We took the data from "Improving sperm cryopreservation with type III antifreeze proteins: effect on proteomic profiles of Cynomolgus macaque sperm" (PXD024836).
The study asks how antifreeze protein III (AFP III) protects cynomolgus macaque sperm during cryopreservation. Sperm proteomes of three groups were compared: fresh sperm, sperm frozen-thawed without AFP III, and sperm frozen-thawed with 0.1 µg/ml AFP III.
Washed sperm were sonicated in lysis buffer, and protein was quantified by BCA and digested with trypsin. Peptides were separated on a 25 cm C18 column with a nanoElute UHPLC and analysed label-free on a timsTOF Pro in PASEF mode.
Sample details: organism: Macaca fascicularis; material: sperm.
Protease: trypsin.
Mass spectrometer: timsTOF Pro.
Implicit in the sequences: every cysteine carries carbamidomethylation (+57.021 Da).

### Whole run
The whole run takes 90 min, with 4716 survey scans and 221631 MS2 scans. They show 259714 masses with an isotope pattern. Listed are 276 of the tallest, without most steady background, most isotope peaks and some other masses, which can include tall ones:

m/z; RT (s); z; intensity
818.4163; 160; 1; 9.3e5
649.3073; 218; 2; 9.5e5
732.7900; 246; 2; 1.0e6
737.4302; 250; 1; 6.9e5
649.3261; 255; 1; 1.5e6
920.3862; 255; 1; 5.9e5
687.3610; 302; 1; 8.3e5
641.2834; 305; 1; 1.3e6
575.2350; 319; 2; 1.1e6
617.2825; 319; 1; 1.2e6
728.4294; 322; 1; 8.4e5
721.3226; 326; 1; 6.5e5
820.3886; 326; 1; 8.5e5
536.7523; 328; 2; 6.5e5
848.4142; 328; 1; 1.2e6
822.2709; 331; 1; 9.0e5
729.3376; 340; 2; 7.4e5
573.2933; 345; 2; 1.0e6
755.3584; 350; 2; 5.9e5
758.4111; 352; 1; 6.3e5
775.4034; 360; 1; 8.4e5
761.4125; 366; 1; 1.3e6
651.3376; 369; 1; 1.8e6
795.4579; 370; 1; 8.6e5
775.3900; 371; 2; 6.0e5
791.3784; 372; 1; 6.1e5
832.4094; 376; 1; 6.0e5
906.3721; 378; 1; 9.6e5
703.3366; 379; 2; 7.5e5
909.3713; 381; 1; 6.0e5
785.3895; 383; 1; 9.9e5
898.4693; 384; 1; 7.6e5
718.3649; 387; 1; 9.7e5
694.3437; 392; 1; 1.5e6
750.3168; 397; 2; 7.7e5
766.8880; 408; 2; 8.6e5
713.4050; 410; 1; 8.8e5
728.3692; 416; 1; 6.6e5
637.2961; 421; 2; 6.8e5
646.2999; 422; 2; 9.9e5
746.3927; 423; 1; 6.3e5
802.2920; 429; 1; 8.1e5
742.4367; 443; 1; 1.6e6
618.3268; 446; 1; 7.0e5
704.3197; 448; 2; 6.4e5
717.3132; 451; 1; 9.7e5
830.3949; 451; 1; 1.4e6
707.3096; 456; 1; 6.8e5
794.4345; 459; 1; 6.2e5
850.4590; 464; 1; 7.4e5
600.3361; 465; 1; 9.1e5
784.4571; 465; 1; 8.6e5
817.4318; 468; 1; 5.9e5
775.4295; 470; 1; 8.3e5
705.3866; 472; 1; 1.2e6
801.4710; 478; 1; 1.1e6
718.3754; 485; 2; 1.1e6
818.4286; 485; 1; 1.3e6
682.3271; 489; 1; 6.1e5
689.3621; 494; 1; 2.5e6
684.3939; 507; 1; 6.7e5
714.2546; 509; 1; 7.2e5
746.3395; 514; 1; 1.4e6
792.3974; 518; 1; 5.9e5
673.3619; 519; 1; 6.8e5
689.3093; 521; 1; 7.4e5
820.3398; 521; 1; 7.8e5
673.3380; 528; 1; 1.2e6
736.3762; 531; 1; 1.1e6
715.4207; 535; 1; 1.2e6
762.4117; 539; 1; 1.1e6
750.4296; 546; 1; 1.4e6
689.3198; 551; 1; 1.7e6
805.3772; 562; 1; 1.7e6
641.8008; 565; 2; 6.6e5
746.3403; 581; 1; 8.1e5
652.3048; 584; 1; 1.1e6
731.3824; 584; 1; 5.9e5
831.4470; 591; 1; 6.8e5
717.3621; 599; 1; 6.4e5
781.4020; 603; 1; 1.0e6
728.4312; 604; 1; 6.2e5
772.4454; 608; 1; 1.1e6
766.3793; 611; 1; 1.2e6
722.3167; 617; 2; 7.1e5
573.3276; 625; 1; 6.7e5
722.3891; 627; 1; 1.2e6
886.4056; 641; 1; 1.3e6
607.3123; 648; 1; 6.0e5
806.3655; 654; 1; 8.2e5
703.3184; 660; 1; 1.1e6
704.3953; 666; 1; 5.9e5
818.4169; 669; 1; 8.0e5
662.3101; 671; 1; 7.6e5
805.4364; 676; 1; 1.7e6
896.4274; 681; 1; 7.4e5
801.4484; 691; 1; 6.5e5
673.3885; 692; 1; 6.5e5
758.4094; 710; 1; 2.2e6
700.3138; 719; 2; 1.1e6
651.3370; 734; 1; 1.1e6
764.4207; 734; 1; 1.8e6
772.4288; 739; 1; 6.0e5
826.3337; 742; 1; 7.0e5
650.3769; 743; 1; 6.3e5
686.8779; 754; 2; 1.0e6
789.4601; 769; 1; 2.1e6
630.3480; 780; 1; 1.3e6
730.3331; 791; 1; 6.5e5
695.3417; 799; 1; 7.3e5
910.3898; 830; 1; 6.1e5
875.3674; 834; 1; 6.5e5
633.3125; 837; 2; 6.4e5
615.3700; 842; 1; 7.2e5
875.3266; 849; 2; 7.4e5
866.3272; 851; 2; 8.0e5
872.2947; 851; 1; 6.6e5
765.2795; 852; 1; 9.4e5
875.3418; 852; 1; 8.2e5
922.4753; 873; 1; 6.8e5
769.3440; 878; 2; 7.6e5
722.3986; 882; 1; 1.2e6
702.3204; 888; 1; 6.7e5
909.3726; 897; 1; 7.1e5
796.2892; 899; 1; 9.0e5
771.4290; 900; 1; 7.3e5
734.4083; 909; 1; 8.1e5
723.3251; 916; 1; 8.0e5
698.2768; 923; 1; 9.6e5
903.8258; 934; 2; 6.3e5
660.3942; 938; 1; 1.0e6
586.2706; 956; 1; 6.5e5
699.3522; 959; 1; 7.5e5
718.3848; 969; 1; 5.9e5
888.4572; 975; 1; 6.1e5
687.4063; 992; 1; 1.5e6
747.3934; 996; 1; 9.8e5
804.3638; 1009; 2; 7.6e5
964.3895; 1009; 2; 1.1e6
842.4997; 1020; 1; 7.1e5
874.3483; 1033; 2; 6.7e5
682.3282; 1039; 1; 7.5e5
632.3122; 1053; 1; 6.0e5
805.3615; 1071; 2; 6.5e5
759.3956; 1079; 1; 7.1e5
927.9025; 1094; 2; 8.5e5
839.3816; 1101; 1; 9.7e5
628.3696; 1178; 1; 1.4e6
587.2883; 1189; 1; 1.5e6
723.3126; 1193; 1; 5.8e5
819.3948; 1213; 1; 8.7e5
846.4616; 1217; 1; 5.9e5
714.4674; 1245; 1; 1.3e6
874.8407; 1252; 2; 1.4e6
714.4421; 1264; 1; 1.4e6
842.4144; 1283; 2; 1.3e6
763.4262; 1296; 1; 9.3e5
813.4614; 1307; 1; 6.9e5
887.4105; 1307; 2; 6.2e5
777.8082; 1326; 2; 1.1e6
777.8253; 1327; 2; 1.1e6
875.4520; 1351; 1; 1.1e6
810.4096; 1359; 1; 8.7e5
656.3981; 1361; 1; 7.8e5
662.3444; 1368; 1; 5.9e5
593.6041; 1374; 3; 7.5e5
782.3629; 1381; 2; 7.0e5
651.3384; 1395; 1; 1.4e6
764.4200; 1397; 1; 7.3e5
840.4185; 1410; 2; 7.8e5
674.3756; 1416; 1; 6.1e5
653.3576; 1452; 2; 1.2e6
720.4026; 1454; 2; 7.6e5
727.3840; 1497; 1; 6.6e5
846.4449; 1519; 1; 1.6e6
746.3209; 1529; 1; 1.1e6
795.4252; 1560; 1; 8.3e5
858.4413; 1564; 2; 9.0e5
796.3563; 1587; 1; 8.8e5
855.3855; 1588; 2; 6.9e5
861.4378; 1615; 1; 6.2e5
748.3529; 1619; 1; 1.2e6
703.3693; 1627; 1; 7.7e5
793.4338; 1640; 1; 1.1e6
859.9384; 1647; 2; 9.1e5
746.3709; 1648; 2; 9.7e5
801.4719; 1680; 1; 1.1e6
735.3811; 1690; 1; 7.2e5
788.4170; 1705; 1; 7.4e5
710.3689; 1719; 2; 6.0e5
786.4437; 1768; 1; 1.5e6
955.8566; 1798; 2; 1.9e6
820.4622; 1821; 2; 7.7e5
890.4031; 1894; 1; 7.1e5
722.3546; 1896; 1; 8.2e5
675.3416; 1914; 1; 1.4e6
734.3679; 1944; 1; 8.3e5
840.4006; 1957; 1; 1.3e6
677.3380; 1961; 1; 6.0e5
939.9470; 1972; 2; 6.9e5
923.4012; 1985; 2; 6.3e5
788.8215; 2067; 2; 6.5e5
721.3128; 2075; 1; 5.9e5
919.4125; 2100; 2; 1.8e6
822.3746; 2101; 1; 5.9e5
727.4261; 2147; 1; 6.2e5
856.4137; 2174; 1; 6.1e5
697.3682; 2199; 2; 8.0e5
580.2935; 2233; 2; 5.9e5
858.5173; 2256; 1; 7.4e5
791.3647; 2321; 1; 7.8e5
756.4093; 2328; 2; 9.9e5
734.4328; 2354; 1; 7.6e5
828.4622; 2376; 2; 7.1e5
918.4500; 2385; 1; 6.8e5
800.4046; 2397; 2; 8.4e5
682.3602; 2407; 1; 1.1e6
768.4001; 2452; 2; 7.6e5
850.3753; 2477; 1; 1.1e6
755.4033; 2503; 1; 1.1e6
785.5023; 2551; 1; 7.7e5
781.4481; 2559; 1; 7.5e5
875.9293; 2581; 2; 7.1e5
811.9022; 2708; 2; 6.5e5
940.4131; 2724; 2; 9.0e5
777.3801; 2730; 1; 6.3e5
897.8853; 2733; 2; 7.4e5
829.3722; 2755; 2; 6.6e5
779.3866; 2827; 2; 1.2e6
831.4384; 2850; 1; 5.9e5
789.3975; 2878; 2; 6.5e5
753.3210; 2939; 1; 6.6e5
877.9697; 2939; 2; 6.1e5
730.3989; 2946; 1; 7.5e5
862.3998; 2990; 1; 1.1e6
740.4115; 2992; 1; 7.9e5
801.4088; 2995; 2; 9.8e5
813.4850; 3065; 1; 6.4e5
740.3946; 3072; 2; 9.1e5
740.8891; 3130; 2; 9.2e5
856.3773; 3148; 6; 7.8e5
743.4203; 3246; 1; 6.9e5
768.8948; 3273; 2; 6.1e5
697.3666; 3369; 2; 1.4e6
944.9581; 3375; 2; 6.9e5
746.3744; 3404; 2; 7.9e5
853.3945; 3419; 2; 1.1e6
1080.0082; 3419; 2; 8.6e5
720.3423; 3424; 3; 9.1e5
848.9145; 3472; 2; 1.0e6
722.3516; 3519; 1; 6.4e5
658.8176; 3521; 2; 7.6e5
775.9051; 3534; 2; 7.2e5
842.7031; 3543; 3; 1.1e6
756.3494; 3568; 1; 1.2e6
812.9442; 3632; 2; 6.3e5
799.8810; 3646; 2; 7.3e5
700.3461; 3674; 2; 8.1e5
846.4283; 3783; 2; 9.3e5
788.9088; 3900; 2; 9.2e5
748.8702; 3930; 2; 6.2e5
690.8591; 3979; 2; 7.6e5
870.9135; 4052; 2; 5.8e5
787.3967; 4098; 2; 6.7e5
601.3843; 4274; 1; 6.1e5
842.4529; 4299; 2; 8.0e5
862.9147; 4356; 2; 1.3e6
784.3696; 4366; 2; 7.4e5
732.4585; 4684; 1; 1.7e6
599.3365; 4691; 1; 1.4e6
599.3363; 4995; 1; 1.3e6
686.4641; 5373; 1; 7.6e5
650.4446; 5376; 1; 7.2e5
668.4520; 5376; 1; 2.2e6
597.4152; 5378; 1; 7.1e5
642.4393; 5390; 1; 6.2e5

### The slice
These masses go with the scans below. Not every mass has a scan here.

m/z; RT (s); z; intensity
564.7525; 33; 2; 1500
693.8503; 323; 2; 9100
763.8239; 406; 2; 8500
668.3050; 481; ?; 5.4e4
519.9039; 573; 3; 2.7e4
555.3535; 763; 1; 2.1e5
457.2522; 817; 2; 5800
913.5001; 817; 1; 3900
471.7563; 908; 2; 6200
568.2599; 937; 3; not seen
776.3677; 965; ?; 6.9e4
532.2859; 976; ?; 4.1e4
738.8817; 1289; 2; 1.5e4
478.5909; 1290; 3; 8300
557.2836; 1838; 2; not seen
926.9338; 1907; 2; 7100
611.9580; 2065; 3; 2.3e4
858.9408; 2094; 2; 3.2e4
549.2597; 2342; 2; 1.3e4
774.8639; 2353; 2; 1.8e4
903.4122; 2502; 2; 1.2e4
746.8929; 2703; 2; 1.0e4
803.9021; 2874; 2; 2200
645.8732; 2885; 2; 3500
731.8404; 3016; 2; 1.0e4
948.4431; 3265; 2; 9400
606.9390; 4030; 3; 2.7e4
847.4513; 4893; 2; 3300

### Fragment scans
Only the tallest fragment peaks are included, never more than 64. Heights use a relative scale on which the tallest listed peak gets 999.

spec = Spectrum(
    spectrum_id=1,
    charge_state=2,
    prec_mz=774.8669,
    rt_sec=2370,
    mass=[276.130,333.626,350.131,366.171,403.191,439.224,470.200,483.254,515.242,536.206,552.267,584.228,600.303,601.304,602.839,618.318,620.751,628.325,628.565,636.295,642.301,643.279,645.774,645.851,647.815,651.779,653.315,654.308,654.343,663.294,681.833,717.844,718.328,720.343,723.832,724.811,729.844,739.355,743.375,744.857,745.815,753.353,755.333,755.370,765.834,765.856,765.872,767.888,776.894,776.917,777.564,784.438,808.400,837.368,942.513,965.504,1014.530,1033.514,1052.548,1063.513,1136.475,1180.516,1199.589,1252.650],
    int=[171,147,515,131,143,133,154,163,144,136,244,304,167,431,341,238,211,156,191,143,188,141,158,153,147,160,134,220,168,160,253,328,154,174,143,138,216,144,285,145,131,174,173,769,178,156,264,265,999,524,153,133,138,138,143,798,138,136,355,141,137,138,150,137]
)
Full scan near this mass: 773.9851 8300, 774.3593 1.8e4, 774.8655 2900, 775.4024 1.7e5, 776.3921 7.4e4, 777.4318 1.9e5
Assignments: 350.131 b3+ | 483.254 y8++ | 584.228 b5+ | 600.303 y10++ | 618.318 y5+ | 681.833 y11++ | 755.370 y6+ | 765.872 prec-H2O++ | 965.504 y8+ | 1052.548 y9+ | 1199.589 y10+
Suggested sequence: DAYFSPIHSQLDR
Certainty: 0.99

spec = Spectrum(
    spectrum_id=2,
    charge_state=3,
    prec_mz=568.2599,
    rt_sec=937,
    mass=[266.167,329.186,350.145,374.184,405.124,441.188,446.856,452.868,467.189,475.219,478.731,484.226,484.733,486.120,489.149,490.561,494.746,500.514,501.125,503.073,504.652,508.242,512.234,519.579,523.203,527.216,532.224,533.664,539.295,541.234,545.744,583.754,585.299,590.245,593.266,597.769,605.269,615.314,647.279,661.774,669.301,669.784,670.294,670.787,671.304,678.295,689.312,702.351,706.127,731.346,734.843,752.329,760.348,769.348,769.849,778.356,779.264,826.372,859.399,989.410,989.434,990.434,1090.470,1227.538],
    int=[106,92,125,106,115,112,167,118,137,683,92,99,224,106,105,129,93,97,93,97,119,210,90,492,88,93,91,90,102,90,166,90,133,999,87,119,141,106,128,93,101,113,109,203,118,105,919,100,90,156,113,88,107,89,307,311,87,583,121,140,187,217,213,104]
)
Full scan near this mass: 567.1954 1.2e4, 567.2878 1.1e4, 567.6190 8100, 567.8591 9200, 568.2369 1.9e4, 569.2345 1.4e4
Assignments: 475.219 y4+ | 545.744 y9++ | 590.245 y5+ | 605.269 y10-H2O++ | 669.301 y11-H2O++ | 669.784 y11-NH3++ | 671.304 y6-H2O+ | 678.295 y11++ | 689.312 y6+ | 734.843 y12++ | 769.348 y13-H2O++ | 769.849 y13-NH3++ | 778.356 y13++ | 826.372 y7+ | 859.399 b7-H2O+ | 989.434 y8+ | 990.434 y8+ isotope | 1090.470 y9+ | 1227.538 y10+
Suggested sequence: FSIQHTYHVDANDR
Certainty: 0.99

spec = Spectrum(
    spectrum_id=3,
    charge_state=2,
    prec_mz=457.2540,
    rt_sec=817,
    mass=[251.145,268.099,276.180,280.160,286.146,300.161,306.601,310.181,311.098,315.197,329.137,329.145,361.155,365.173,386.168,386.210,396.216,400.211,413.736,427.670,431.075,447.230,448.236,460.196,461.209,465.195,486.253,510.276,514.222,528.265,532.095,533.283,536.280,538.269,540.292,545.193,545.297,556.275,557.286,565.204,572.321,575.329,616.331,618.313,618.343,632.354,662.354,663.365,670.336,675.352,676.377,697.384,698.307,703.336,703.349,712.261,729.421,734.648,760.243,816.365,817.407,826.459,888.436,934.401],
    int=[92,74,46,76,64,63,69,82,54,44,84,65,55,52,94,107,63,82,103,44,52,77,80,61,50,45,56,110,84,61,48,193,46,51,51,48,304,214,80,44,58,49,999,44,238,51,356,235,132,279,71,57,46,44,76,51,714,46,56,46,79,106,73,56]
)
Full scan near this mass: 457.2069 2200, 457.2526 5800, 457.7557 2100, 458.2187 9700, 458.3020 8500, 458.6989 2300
Assignments: 300.161 y5-NH3++ | 329.145 AQE internal | 413.736 y7++ | 545.297 y4+ | 616.331 y5+ | 729.421 y6+
Suggested sequence: SPLAQELR
Certainty: 0.95

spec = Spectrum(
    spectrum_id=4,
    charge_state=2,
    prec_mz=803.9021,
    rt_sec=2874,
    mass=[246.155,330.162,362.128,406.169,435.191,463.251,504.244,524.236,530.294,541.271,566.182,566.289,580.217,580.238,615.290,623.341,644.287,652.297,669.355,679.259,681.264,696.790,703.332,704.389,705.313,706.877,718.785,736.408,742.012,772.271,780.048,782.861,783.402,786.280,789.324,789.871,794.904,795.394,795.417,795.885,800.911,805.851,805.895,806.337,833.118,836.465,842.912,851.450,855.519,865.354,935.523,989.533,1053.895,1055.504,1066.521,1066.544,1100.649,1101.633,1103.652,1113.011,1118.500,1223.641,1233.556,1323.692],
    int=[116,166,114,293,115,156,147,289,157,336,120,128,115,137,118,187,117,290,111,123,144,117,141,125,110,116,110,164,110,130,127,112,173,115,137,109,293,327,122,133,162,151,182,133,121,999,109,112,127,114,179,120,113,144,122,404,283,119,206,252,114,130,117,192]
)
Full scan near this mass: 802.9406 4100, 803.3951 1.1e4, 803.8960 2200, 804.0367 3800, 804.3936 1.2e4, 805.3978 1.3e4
Assignments: 463.251 y4+ | 541.271 b5+ | 704.389 y6+ | 794.904 prec-H2O++ | 795.394 prec-NH3++ | 851.450 y7+ | 1066.544 y9+ | 1323.692 y12+
Suggested sequence: PWTGVSQFLQTSQK
Certainty: 0.70

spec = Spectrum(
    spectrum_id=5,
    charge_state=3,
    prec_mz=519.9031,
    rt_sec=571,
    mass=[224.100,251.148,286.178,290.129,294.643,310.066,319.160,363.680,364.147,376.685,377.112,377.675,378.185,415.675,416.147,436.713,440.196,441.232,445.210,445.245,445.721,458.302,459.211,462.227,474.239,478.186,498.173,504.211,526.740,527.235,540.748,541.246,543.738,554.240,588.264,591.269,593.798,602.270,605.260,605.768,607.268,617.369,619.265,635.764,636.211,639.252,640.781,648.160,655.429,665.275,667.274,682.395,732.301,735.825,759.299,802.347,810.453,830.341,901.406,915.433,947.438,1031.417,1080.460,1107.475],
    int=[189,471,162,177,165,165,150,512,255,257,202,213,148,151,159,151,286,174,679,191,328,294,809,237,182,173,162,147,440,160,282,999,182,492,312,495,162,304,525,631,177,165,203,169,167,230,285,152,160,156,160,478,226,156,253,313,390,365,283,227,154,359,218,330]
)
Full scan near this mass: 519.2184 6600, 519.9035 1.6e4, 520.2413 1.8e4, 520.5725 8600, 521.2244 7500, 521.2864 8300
Assignments: 251.148 b2+ | 294.643 b5++ | 364.147 YEA internal | 377.675 b7++ | 459.211 b8++ | 540.748 b9++ | 554.240 y9++ | 605.260 b10++ | 640.781 b11++ | 901.406 y7+ | 1080.460 b9+ | 1107.475 y9+
Suggested sequence: HLAEHS(-h2o)PYYEAMK
Certainty: 0.90

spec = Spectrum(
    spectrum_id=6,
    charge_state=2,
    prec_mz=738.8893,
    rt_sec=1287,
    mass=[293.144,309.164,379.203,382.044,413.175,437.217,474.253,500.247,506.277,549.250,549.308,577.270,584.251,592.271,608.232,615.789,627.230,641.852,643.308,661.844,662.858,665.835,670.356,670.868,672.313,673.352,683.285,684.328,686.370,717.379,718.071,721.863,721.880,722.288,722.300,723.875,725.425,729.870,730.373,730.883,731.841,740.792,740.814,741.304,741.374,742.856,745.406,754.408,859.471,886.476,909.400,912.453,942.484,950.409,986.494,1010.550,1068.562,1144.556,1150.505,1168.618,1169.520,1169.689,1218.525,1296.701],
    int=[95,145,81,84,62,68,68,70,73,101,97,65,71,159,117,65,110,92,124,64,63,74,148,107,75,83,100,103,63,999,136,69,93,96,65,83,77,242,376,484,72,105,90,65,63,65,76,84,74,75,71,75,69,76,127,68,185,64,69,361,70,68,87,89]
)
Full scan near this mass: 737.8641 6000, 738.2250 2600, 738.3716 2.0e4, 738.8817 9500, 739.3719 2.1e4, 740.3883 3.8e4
Assignments: 309.164 b2+ | 379.203 y3+ | 549.308 y5+ | 643.308 b12-NH3++ | 661.844 y12-NH3++ | 670.356 y12++ | 686.370 y6+ | 729.870 prec-H2O++ | 730.373 prec-NH3++ | 1010.550 y9+ | 1168.618 y11+
Suggested sequence: HK(carb)TGPNLHGLFGR
Certainty: 0.55

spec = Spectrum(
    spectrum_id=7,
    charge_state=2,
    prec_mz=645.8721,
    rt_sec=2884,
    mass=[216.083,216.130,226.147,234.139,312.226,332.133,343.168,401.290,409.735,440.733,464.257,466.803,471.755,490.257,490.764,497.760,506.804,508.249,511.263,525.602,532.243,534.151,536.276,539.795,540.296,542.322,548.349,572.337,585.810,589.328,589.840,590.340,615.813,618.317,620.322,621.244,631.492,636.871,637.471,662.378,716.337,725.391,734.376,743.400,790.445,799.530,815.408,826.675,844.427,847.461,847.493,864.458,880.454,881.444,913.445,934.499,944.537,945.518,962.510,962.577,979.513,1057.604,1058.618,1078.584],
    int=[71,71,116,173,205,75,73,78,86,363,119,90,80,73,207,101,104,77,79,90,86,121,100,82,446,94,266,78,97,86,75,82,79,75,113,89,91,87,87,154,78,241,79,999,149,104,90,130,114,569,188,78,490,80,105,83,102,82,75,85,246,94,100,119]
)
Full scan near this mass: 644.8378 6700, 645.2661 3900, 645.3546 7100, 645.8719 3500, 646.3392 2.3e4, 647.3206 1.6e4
Assignments: 216.130 y2-H2O+ | 234.139 y2+ | 312.226 b3+ | 440.733 y10++ | 490.257 y11++ | 539.795 y12++ | 548.349 b5+ | 572.337 y6+ | 589.328 y13++ | 636.871 prec-H2O++ | 725.391 y9-H2O+ | 743.400 y9+ | 790.445 b9+ | 847.493 b10+ | 880.454 y10+ | 944.537 b11+ | 962.510 y11-NH3+ | 979.513 y11+ | 1057.604 b12+ | 1078.584 y12+
Suggested sequence: IVVVHGGGAGPISK
Certainty: 0.99

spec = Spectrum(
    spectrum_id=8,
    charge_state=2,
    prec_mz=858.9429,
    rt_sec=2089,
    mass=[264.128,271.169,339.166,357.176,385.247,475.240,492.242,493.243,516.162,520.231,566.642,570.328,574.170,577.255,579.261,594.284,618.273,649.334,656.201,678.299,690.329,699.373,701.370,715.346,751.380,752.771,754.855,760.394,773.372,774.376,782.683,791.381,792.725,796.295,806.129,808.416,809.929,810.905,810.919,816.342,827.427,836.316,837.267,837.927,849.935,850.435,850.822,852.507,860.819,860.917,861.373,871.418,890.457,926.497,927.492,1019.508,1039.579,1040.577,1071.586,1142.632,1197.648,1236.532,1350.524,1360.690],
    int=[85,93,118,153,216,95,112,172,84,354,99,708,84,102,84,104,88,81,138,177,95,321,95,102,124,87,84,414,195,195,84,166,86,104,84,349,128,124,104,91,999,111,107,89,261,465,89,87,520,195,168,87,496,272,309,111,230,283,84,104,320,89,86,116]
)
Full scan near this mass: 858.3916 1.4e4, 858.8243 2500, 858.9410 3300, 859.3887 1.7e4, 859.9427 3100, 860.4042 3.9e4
Assignments: 271.169 y2-NH3+ | 339.166 b4-H2O+ | 357.176 b4+ | 385.247 y3+ | 492.242 a5+ | 520.231 b5+ | 570.328 y6+ | 577.255 b6+ | 678.299 b7+ | 699.373 y7+ | 751.380 y15-NH3++ | 773.372 b8-H2O+ | 774.376 b8-H2O+ isotope | 791.381 b8+ | 808.416 y16++ | 827.427 y8+ | 849.935 prec-H2O++ | 850.435 prec-NH3++ | 890.457 b9+ | 926.497 y9+ | 927.492 y9+ isotope | 1039.579 y10+ | 1040.577 y10+ isotope | 1197.648 y12+ | 1360.690 y13+
Suggested sequence: TPTGYGTLVQEGGAPIR
Certainty: 0.99

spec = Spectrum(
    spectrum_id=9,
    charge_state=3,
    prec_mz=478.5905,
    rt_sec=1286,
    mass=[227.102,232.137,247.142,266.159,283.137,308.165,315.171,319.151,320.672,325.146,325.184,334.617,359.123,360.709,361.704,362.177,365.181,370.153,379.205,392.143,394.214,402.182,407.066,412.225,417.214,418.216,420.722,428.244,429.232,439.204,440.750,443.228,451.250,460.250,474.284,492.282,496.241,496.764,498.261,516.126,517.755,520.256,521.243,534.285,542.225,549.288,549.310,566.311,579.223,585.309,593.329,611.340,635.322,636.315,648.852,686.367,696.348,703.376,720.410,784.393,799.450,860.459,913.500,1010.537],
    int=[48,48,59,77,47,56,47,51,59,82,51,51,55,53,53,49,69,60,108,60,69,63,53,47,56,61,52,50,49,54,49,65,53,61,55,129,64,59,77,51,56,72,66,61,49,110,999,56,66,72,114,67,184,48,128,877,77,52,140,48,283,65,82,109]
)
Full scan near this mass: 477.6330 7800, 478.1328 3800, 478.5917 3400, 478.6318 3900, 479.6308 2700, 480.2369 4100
Assignments: 232.137 y2+ | 266.159 b2+ | 325.184 PNL internal | 362.177 y3-NH3+ | 379.205 y3+ | 443.228 b8++ | 492.282 y4+ | 534.285 y10++ | 549.310 y5+ | 635.322 b6+ | 648.852 y12++ | 686.367 y6+ | 799.450 y7+ | 913.500 y8+ | 1010.537 y9+
Suggested sequence: HKTGPNLHGLFGR
Certainty: 0.99

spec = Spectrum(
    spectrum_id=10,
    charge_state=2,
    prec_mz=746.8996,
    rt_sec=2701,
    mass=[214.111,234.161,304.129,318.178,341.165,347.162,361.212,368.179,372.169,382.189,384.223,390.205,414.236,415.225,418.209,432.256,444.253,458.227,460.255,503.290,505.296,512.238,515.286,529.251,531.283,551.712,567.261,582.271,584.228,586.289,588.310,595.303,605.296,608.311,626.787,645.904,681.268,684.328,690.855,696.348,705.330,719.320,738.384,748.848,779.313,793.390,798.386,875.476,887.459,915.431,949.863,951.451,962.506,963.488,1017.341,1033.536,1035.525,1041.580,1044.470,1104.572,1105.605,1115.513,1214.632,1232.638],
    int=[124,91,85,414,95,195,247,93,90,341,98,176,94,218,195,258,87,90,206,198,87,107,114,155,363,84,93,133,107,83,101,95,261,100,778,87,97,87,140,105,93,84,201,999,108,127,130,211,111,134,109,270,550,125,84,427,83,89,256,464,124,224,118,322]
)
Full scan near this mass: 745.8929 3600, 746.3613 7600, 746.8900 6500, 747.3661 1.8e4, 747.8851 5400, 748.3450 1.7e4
Assignments: 318.178 b3+ | 432.256 a5+ | 460.255 b5+ | 503.290 a6+ | 531.283 b6+ | 588.310 y12++ | 608.311 y13-NH3++ | 738.384 prec-NH3++ | 875.476 y8+ | 962.506 y9+ | 1033.536 y10+ | 1104.572 y11+ | 1214.632 y13-H2O+ | 1232.638 y13+
Suggested sequence: LFGAAASQSLTDIAK
Certainty: 0.90

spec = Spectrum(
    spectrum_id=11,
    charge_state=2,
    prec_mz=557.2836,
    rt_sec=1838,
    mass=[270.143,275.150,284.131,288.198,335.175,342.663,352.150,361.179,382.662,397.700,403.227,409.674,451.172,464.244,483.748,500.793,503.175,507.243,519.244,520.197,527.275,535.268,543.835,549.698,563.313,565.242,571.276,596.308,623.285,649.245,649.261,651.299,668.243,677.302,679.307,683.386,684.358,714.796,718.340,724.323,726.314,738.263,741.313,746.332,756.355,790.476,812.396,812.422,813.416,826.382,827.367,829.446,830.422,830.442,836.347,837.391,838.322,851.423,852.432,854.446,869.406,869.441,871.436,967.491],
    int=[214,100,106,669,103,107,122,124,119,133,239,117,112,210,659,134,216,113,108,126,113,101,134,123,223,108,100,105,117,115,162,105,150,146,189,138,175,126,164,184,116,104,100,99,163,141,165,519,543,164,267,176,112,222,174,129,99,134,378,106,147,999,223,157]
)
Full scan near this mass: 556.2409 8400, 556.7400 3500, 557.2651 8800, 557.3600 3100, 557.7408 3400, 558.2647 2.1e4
Assignments: 284.131 b3-H2O+ | 288.198 y2+ | 397.700 y7-H2O++ | 403.227 y3+ | 483.748 y9++ | 571.276 y5+ | 623.285 b6-NH3+ | 684.358 y6+ | 812.422 y7+ | 826.382 b8+ | 851.423 y8-H2O+ | 852.432 y8-NH3+ | 869.441 y8+
Suggested sequence: FPGQLN(-nh3)ADLR
Certainty: 0.70

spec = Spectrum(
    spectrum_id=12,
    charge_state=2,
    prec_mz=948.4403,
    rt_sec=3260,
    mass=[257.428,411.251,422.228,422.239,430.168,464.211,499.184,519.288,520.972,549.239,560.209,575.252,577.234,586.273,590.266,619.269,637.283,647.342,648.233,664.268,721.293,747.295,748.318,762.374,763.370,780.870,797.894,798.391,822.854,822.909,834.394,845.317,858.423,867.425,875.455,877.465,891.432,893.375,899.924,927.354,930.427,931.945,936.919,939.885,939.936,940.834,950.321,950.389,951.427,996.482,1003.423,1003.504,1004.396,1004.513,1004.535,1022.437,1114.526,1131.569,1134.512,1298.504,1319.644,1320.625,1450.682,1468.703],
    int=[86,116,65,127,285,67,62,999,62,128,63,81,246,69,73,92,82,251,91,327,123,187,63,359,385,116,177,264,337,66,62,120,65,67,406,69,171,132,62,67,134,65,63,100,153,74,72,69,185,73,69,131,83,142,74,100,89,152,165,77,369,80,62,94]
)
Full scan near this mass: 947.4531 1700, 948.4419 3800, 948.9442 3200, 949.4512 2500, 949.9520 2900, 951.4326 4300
Assignments: 422.239 y3+ | 430.168 b3+ | 464.211 QFST internal | 519.288 y4+ | 549.239 a4+ | 560.209 b4-NH3+ | 577.234 b4+ | 647.342 y5+ | 664.268 b5+ | 747.295 b6-H2O+ | 762.374 y6+ | 797.894 y13++ | 798.391 y13++ isotope | 858.423 y7-NH3+ | 875.455 y7+ | 893.375 b7+ | 939.936 prec-NH3++ | 1003.423 b8-H2O+ | 1003.504 y8+ | 1004.396 b8-NH3+ | 1004.513 y8+ isotope | 1114.526 y9-NH3+ | 1131.569 y9+ | 1134.512 b9+ | 1319.644 y11+
Suggested sequence: DWQFSTQQIDQPFQK
Certainty: 0.99

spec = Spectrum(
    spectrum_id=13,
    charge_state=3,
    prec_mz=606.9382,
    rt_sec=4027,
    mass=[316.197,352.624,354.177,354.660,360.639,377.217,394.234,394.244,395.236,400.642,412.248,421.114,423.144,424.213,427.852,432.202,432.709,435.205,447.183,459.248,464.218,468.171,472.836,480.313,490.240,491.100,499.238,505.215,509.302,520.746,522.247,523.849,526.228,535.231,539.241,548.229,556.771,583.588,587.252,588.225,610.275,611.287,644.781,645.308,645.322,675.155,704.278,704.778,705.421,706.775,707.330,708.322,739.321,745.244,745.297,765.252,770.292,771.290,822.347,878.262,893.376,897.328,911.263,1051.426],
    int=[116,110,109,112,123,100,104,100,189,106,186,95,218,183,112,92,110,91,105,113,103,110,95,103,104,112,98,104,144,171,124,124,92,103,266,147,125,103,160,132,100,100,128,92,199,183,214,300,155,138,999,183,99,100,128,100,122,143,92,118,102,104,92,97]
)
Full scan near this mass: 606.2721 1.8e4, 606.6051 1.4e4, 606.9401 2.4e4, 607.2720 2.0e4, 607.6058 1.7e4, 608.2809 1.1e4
Assignments: none
Suggested sequence: no reliable match

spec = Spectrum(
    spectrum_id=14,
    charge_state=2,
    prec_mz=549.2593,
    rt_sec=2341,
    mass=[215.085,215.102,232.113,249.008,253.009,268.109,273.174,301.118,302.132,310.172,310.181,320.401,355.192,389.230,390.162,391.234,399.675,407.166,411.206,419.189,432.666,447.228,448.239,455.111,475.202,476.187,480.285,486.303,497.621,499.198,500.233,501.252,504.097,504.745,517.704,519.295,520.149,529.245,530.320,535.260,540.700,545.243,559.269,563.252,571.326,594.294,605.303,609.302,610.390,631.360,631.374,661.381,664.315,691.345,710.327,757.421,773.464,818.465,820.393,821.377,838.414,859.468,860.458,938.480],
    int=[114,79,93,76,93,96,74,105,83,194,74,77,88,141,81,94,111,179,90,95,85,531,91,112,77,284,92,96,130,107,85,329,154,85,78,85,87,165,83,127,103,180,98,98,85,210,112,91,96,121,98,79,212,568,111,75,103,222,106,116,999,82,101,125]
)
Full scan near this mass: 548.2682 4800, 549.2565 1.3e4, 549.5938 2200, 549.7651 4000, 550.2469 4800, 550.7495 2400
Assignments: 310.172 y2+ | 407.166 b3+ | 447.228 y3+ | 529.245 FPFH internal | 545.243 PFHY internal | 594.294 y4+ | 691.345 y5+ | 821.377 y6-NH3+ | 838.414 y6+
Suggested sequence: CVFPFHYK
Certainty: 0.99

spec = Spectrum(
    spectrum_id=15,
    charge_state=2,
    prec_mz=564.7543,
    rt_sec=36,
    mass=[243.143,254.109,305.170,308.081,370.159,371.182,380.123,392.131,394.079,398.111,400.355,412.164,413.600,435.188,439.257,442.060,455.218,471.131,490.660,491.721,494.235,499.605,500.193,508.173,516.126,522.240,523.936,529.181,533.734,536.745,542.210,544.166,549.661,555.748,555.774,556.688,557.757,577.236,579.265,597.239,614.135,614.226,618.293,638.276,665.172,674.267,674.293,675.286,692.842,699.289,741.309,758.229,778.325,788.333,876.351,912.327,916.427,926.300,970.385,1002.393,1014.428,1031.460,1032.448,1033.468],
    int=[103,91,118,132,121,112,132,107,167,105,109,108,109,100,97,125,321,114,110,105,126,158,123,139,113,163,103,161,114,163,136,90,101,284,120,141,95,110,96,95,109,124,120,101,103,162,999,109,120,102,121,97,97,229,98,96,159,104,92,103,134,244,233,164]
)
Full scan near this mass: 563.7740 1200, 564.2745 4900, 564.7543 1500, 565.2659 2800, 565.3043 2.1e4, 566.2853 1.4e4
Assignments: 455.218 b4+ | 555.748 prec-H2O++ | 577.236 y5+ | 674.293 y6+ | 778.325 b7-H2O+ | 788.333 y7+ | 916.427 y8+ | 1014.428 y9-NH3+ | 1031.460 y9+
Suggested sequence: PDKNPDEGEK
Certainty: 0.99

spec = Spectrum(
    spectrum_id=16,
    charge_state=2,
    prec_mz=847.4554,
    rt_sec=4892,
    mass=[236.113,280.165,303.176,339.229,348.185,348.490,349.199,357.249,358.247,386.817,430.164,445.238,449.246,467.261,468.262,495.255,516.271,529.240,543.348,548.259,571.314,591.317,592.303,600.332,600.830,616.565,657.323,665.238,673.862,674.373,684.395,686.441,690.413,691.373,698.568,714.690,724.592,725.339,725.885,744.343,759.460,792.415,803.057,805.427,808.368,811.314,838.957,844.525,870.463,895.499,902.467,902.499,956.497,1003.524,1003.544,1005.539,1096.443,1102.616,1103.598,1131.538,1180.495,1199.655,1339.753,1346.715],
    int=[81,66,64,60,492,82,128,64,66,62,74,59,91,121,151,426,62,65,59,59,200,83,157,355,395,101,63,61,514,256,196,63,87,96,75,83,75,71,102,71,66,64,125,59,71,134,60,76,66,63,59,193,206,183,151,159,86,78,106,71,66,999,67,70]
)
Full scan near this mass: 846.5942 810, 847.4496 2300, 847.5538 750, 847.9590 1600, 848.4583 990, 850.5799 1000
Assignments: 348.185 b3+ | 357.249 y3+ | 445.238 FPVT internal | 467.261 a4+ | 495.255 b4+ | 543.348 y5+ | 591.317 y11-H2O++ | 592.303 b5+ | 600.332 y11++ | 600.830 y11++ isotope | 673.862 y12++ | 690.413 y6+ | 691.373 b6+ | 792.415 b7+ | 805.427 y7+ | 838.957 prec-NH3++ | 902.499 y8+ | 1003.544 y9+ | 1102.616 y10+ | 1199.655 y11+ | 1346.715 y12+
Suggested sequence: SFLFPVTPDFSVLPK
Certainty: 0.99

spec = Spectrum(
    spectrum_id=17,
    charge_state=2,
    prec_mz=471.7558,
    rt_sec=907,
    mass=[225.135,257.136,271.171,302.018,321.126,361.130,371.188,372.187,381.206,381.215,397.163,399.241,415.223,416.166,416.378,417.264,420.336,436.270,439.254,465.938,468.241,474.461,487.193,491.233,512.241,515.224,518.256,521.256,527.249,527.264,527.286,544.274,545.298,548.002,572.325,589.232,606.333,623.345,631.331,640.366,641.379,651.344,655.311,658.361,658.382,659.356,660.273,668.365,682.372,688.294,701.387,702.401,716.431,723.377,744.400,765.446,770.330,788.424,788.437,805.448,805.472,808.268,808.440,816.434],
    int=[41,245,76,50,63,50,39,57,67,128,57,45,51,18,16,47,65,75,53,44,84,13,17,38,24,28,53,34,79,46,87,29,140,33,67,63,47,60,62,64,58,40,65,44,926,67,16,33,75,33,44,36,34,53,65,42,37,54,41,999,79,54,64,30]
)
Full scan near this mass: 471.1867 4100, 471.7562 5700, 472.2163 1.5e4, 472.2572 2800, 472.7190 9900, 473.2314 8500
Assignments: 257.136 a2+ | 271.171 y2-NH3+ | 371.188 LEQ internal | 518.256 FLEQ internal | 527.286 y4-H2O+ | 545.298 y4+ | 640.366 y5-H2O+ | 655.311 b5+ | 658.382 y5+ | 788.424 y6-NH3+ | 805.448 y6+
Suggested sequence: HFLEQLR
Certainty: 0.99

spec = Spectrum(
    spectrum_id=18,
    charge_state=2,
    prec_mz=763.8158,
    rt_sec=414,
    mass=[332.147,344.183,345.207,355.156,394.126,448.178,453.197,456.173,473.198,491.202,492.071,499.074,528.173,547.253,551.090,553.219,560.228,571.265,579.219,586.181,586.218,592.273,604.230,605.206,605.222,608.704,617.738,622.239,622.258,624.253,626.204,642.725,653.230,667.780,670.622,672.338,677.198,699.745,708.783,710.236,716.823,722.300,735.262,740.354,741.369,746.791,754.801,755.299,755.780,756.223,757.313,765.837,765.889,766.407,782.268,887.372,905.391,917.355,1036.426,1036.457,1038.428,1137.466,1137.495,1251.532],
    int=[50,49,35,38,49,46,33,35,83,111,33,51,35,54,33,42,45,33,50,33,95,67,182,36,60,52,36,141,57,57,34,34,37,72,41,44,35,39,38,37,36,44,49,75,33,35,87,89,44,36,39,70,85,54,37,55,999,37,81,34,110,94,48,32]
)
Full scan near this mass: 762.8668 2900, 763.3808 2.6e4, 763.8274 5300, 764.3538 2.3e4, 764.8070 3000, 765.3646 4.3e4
Assignments: 345.207 y3+ | 453.197 y8++ | 473.198 b5-H2O+ | 491.202 b5+ | 592.273 y5+ | 604.230 b6-H2O+ | 605.222 b6-NH3+ | 622.258 b6+ | 667.780 y12-H2O++ | 755.299 prec-NH3++ | 887.372 y8-H2O+ | 905.391 y8+ | 917.355 b9-H2O+ | 1036.457 y9+ | 1137.495 y10+ | 1251.532 y11+
Suggested sequence: SSTNTMPESSCTPK
Certainty: 0.90

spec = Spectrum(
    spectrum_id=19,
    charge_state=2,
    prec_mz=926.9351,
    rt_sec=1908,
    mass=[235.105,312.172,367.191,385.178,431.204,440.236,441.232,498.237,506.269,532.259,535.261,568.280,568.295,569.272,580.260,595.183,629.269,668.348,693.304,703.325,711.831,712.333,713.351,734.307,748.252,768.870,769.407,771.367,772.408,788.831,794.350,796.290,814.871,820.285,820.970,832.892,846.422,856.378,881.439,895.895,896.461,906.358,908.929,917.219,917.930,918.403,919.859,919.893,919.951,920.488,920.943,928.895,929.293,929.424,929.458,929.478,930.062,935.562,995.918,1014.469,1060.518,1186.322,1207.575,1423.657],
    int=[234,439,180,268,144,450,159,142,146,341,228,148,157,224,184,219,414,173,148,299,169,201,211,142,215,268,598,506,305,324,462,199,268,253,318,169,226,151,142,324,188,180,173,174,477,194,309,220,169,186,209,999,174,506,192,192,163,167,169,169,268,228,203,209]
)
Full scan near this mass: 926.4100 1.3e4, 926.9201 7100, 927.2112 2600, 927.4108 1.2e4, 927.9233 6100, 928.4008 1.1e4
Assignments: 312.172 y2+ | 431.204 b4+ | 440.236 y3+ | 532.259 b5+ | 569.272 y4+ | 629.269 b6-NH3+ | 668.348 y5+ | 703.325 y11-NH3++ | 711.831 y11++ | 712.333 y11++ isotope | 769.407 y6+ | 832.892 y13++ | 917.930 prec-H2O++ | 1060.518 y8+ | 1207.575 y9+
Suggested sequence: STELTNFYQTVQ(deam)QHR
Certainty: 0.70
Runners-up: STELTNFYQTVQQ(deam)HR - 0.10; STELTNFYQ(deam)TVQQHR - 0.05

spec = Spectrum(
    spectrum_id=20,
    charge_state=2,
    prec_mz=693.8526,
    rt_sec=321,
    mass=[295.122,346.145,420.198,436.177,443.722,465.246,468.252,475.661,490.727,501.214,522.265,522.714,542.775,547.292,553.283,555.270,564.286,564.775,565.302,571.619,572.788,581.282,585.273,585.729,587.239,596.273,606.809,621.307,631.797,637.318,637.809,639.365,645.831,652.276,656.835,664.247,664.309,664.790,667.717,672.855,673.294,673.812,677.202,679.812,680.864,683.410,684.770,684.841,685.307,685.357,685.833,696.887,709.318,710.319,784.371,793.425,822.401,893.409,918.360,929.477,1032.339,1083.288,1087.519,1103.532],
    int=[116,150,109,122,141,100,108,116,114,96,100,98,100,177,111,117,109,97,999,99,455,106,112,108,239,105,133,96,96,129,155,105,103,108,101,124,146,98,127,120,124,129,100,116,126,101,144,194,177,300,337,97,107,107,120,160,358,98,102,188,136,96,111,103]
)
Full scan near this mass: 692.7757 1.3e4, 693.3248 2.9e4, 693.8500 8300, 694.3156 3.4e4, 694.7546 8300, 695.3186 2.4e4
Assignments: 465.246 y8++ | 468.252 y4+ | 522.265 y9++ | 547.292 y5-H2O+ | 565.302 y5+ | 572.788 y10++ | 684.841 prec-H2O++ | 709.318 b6+ | 822.401 b7+ | 929.477 y8+ | 1103.532 b10+
Suggested sequence: IETNHNLPPSHK
Certainty: 0.99

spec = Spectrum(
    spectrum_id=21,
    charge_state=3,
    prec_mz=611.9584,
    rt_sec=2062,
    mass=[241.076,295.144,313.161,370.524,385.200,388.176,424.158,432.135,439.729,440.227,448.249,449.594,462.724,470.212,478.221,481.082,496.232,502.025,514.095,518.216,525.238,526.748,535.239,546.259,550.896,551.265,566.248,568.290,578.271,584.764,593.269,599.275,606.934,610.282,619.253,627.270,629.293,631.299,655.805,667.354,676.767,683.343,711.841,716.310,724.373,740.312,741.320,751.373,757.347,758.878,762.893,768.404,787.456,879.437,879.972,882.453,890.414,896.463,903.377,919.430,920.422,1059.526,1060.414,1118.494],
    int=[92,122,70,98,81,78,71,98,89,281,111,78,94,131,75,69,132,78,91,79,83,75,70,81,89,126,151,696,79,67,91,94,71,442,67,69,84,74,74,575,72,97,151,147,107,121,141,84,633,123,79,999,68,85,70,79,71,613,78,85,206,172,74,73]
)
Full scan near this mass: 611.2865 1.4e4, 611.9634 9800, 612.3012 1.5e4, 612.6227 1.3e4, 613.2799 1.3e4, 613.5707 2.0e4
Assignments: 295.144 y2-NH3+ | 439.729 y7-H2O++ | 440.227 y7-NH3++ | 496.232 b5-H2O+ | 551.265 y4-NH3+ | 568.290 y4+ | 610.282 b6-H2O+ | 667.354 y5+ | 751.373 y6-NH3+ | 757.347 b7-H2O+ | 758.878 y12++ | 768.404 y6+ | 879.437 y7-NH3+ | 896.463 y7+ | 1059.526 y8+
Suggested sequence: STELT(-h2o)NFYQTVQQHR
Certainty: 0.35

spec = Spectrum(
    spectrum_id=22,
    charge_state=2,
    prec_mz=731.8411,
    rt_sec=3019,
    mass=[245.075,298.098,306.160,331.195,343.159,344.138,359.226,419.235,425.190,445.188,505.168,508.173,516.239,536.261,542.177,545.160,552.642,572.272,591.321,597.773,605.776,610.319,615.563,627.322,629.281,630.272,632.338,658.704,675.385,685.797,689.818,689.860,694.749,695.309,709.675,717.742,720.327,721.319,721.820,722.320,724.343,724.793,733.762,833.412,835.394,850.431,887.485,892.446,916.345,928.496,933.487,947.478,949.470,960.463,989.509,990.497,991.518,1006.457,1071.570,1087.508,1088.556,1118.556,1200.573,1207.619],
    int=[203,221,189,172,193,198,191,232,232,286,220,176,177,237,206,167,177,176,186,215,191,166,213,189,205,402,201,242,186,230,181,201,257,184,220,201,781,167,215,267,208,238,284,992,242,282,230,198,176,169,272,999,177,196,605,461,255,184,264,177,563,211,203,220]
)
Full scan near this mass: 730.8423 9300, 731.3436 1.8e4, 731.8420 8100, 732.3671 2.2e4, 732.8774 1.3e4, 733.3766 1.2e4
Assignments: 245.075 b2+ | 306.160 y2+ | 629.281 b6+ | 720.327 y6+ | 724.343 b7-H2O+ | 833.412 y7+ | 989.509 y9+ | 1118.556 y10+ | 1200.573 y11-NH3+
Suggested sequence: EDVEGVLGEDIMR with an M+1 precursor
Certainty: 0.99

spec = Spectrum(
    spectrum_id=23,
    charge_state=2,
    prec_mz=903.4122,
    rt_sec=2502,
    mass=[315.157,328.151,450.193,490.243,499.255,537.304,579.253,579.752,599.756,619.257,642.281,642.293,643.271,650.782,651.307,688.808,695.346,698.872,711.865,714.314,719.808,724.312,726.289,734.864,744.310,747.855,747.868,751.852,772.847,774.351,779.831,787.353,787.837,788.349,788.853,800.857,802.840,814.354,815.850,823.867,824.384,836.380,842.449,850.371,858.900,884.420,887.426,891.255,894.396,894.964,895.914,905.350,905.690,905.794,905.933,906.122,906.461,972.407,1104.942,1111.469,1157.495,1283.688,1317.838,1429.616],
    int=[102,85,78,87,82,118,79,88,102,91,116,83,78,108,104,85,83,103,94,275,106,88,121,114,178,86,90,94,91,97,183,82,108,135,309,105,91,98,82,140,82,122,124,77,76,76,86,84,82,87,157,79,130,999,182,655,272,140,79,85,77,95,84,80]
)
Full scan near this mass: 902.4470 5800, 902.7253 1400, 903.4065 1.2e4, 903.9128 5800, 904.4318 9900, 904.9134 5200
Assignments: 579.253 b10++ | 579.752 b10++ isotope | 643.271 b5+ | 714.314 b13++ | 787.837 b14++ | 814.354 b15-H2O++ | 850.371 b16-NH3++ | 858.900 b16++ | 894.396 prec-H2O++ | 972.407 b8+ | 1157.495 b10+
Suggested sequence: TPHCFLTDQGAAQFAAA
Certainty: 0.50

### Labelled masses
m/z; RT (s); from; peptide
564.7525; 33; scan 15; PDKNPDEGEK
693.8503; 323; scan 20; IETNHNLPPSHK
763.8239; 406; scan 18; SSTNTMPESSCTPK
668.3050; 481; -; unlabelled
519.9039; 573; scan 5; HLAEHS(-h2o)PYYEAMK
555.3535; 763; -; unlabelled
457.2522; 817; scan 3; SPLAQELR
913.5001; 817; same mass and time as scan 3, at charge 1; SPLAQELR
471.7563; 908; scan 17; HFLEQLR
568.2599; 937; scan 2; FSIQHTYHVDANDR
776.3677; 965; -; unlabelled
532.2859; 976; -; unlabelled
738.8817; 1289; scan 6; HK(carb)TGPNLHGLFGR (uncertain)
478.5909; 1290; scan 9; HKTGPNLHGLFGR
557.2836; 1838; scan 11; FPGQLN(-nh3)ADLR (uncertain)
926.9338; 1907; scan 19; STELTNFYQTVQ(deam)QHR (site uncertain)
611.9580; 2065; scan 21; STELT(-h2o)NFYQTVQQHR (only a guess)
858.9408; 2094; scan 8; TPTGYGTLVQEGGAPIR
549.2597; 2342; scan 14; CVFPFHYK
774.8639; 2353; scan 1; DAYFSPIHSQLDR
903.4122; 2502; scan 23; TPHCFLTDQGAAQFAAA (only a guess)
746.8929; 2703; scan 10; LFGAAASQSLTDIAK
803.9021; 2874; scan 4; PWTGVSQFLQTSQK (uncertain)
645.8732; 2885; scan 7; IVVVHGGGAGPISK
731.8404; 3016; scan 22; EDVEGVLGEDIMR with an M+1 precursor
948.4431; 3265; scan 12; DWQFSTQQIDQPFQK
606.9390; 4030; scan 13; unlabelled
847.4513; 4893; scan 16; SFLFPVTPDFSVLPK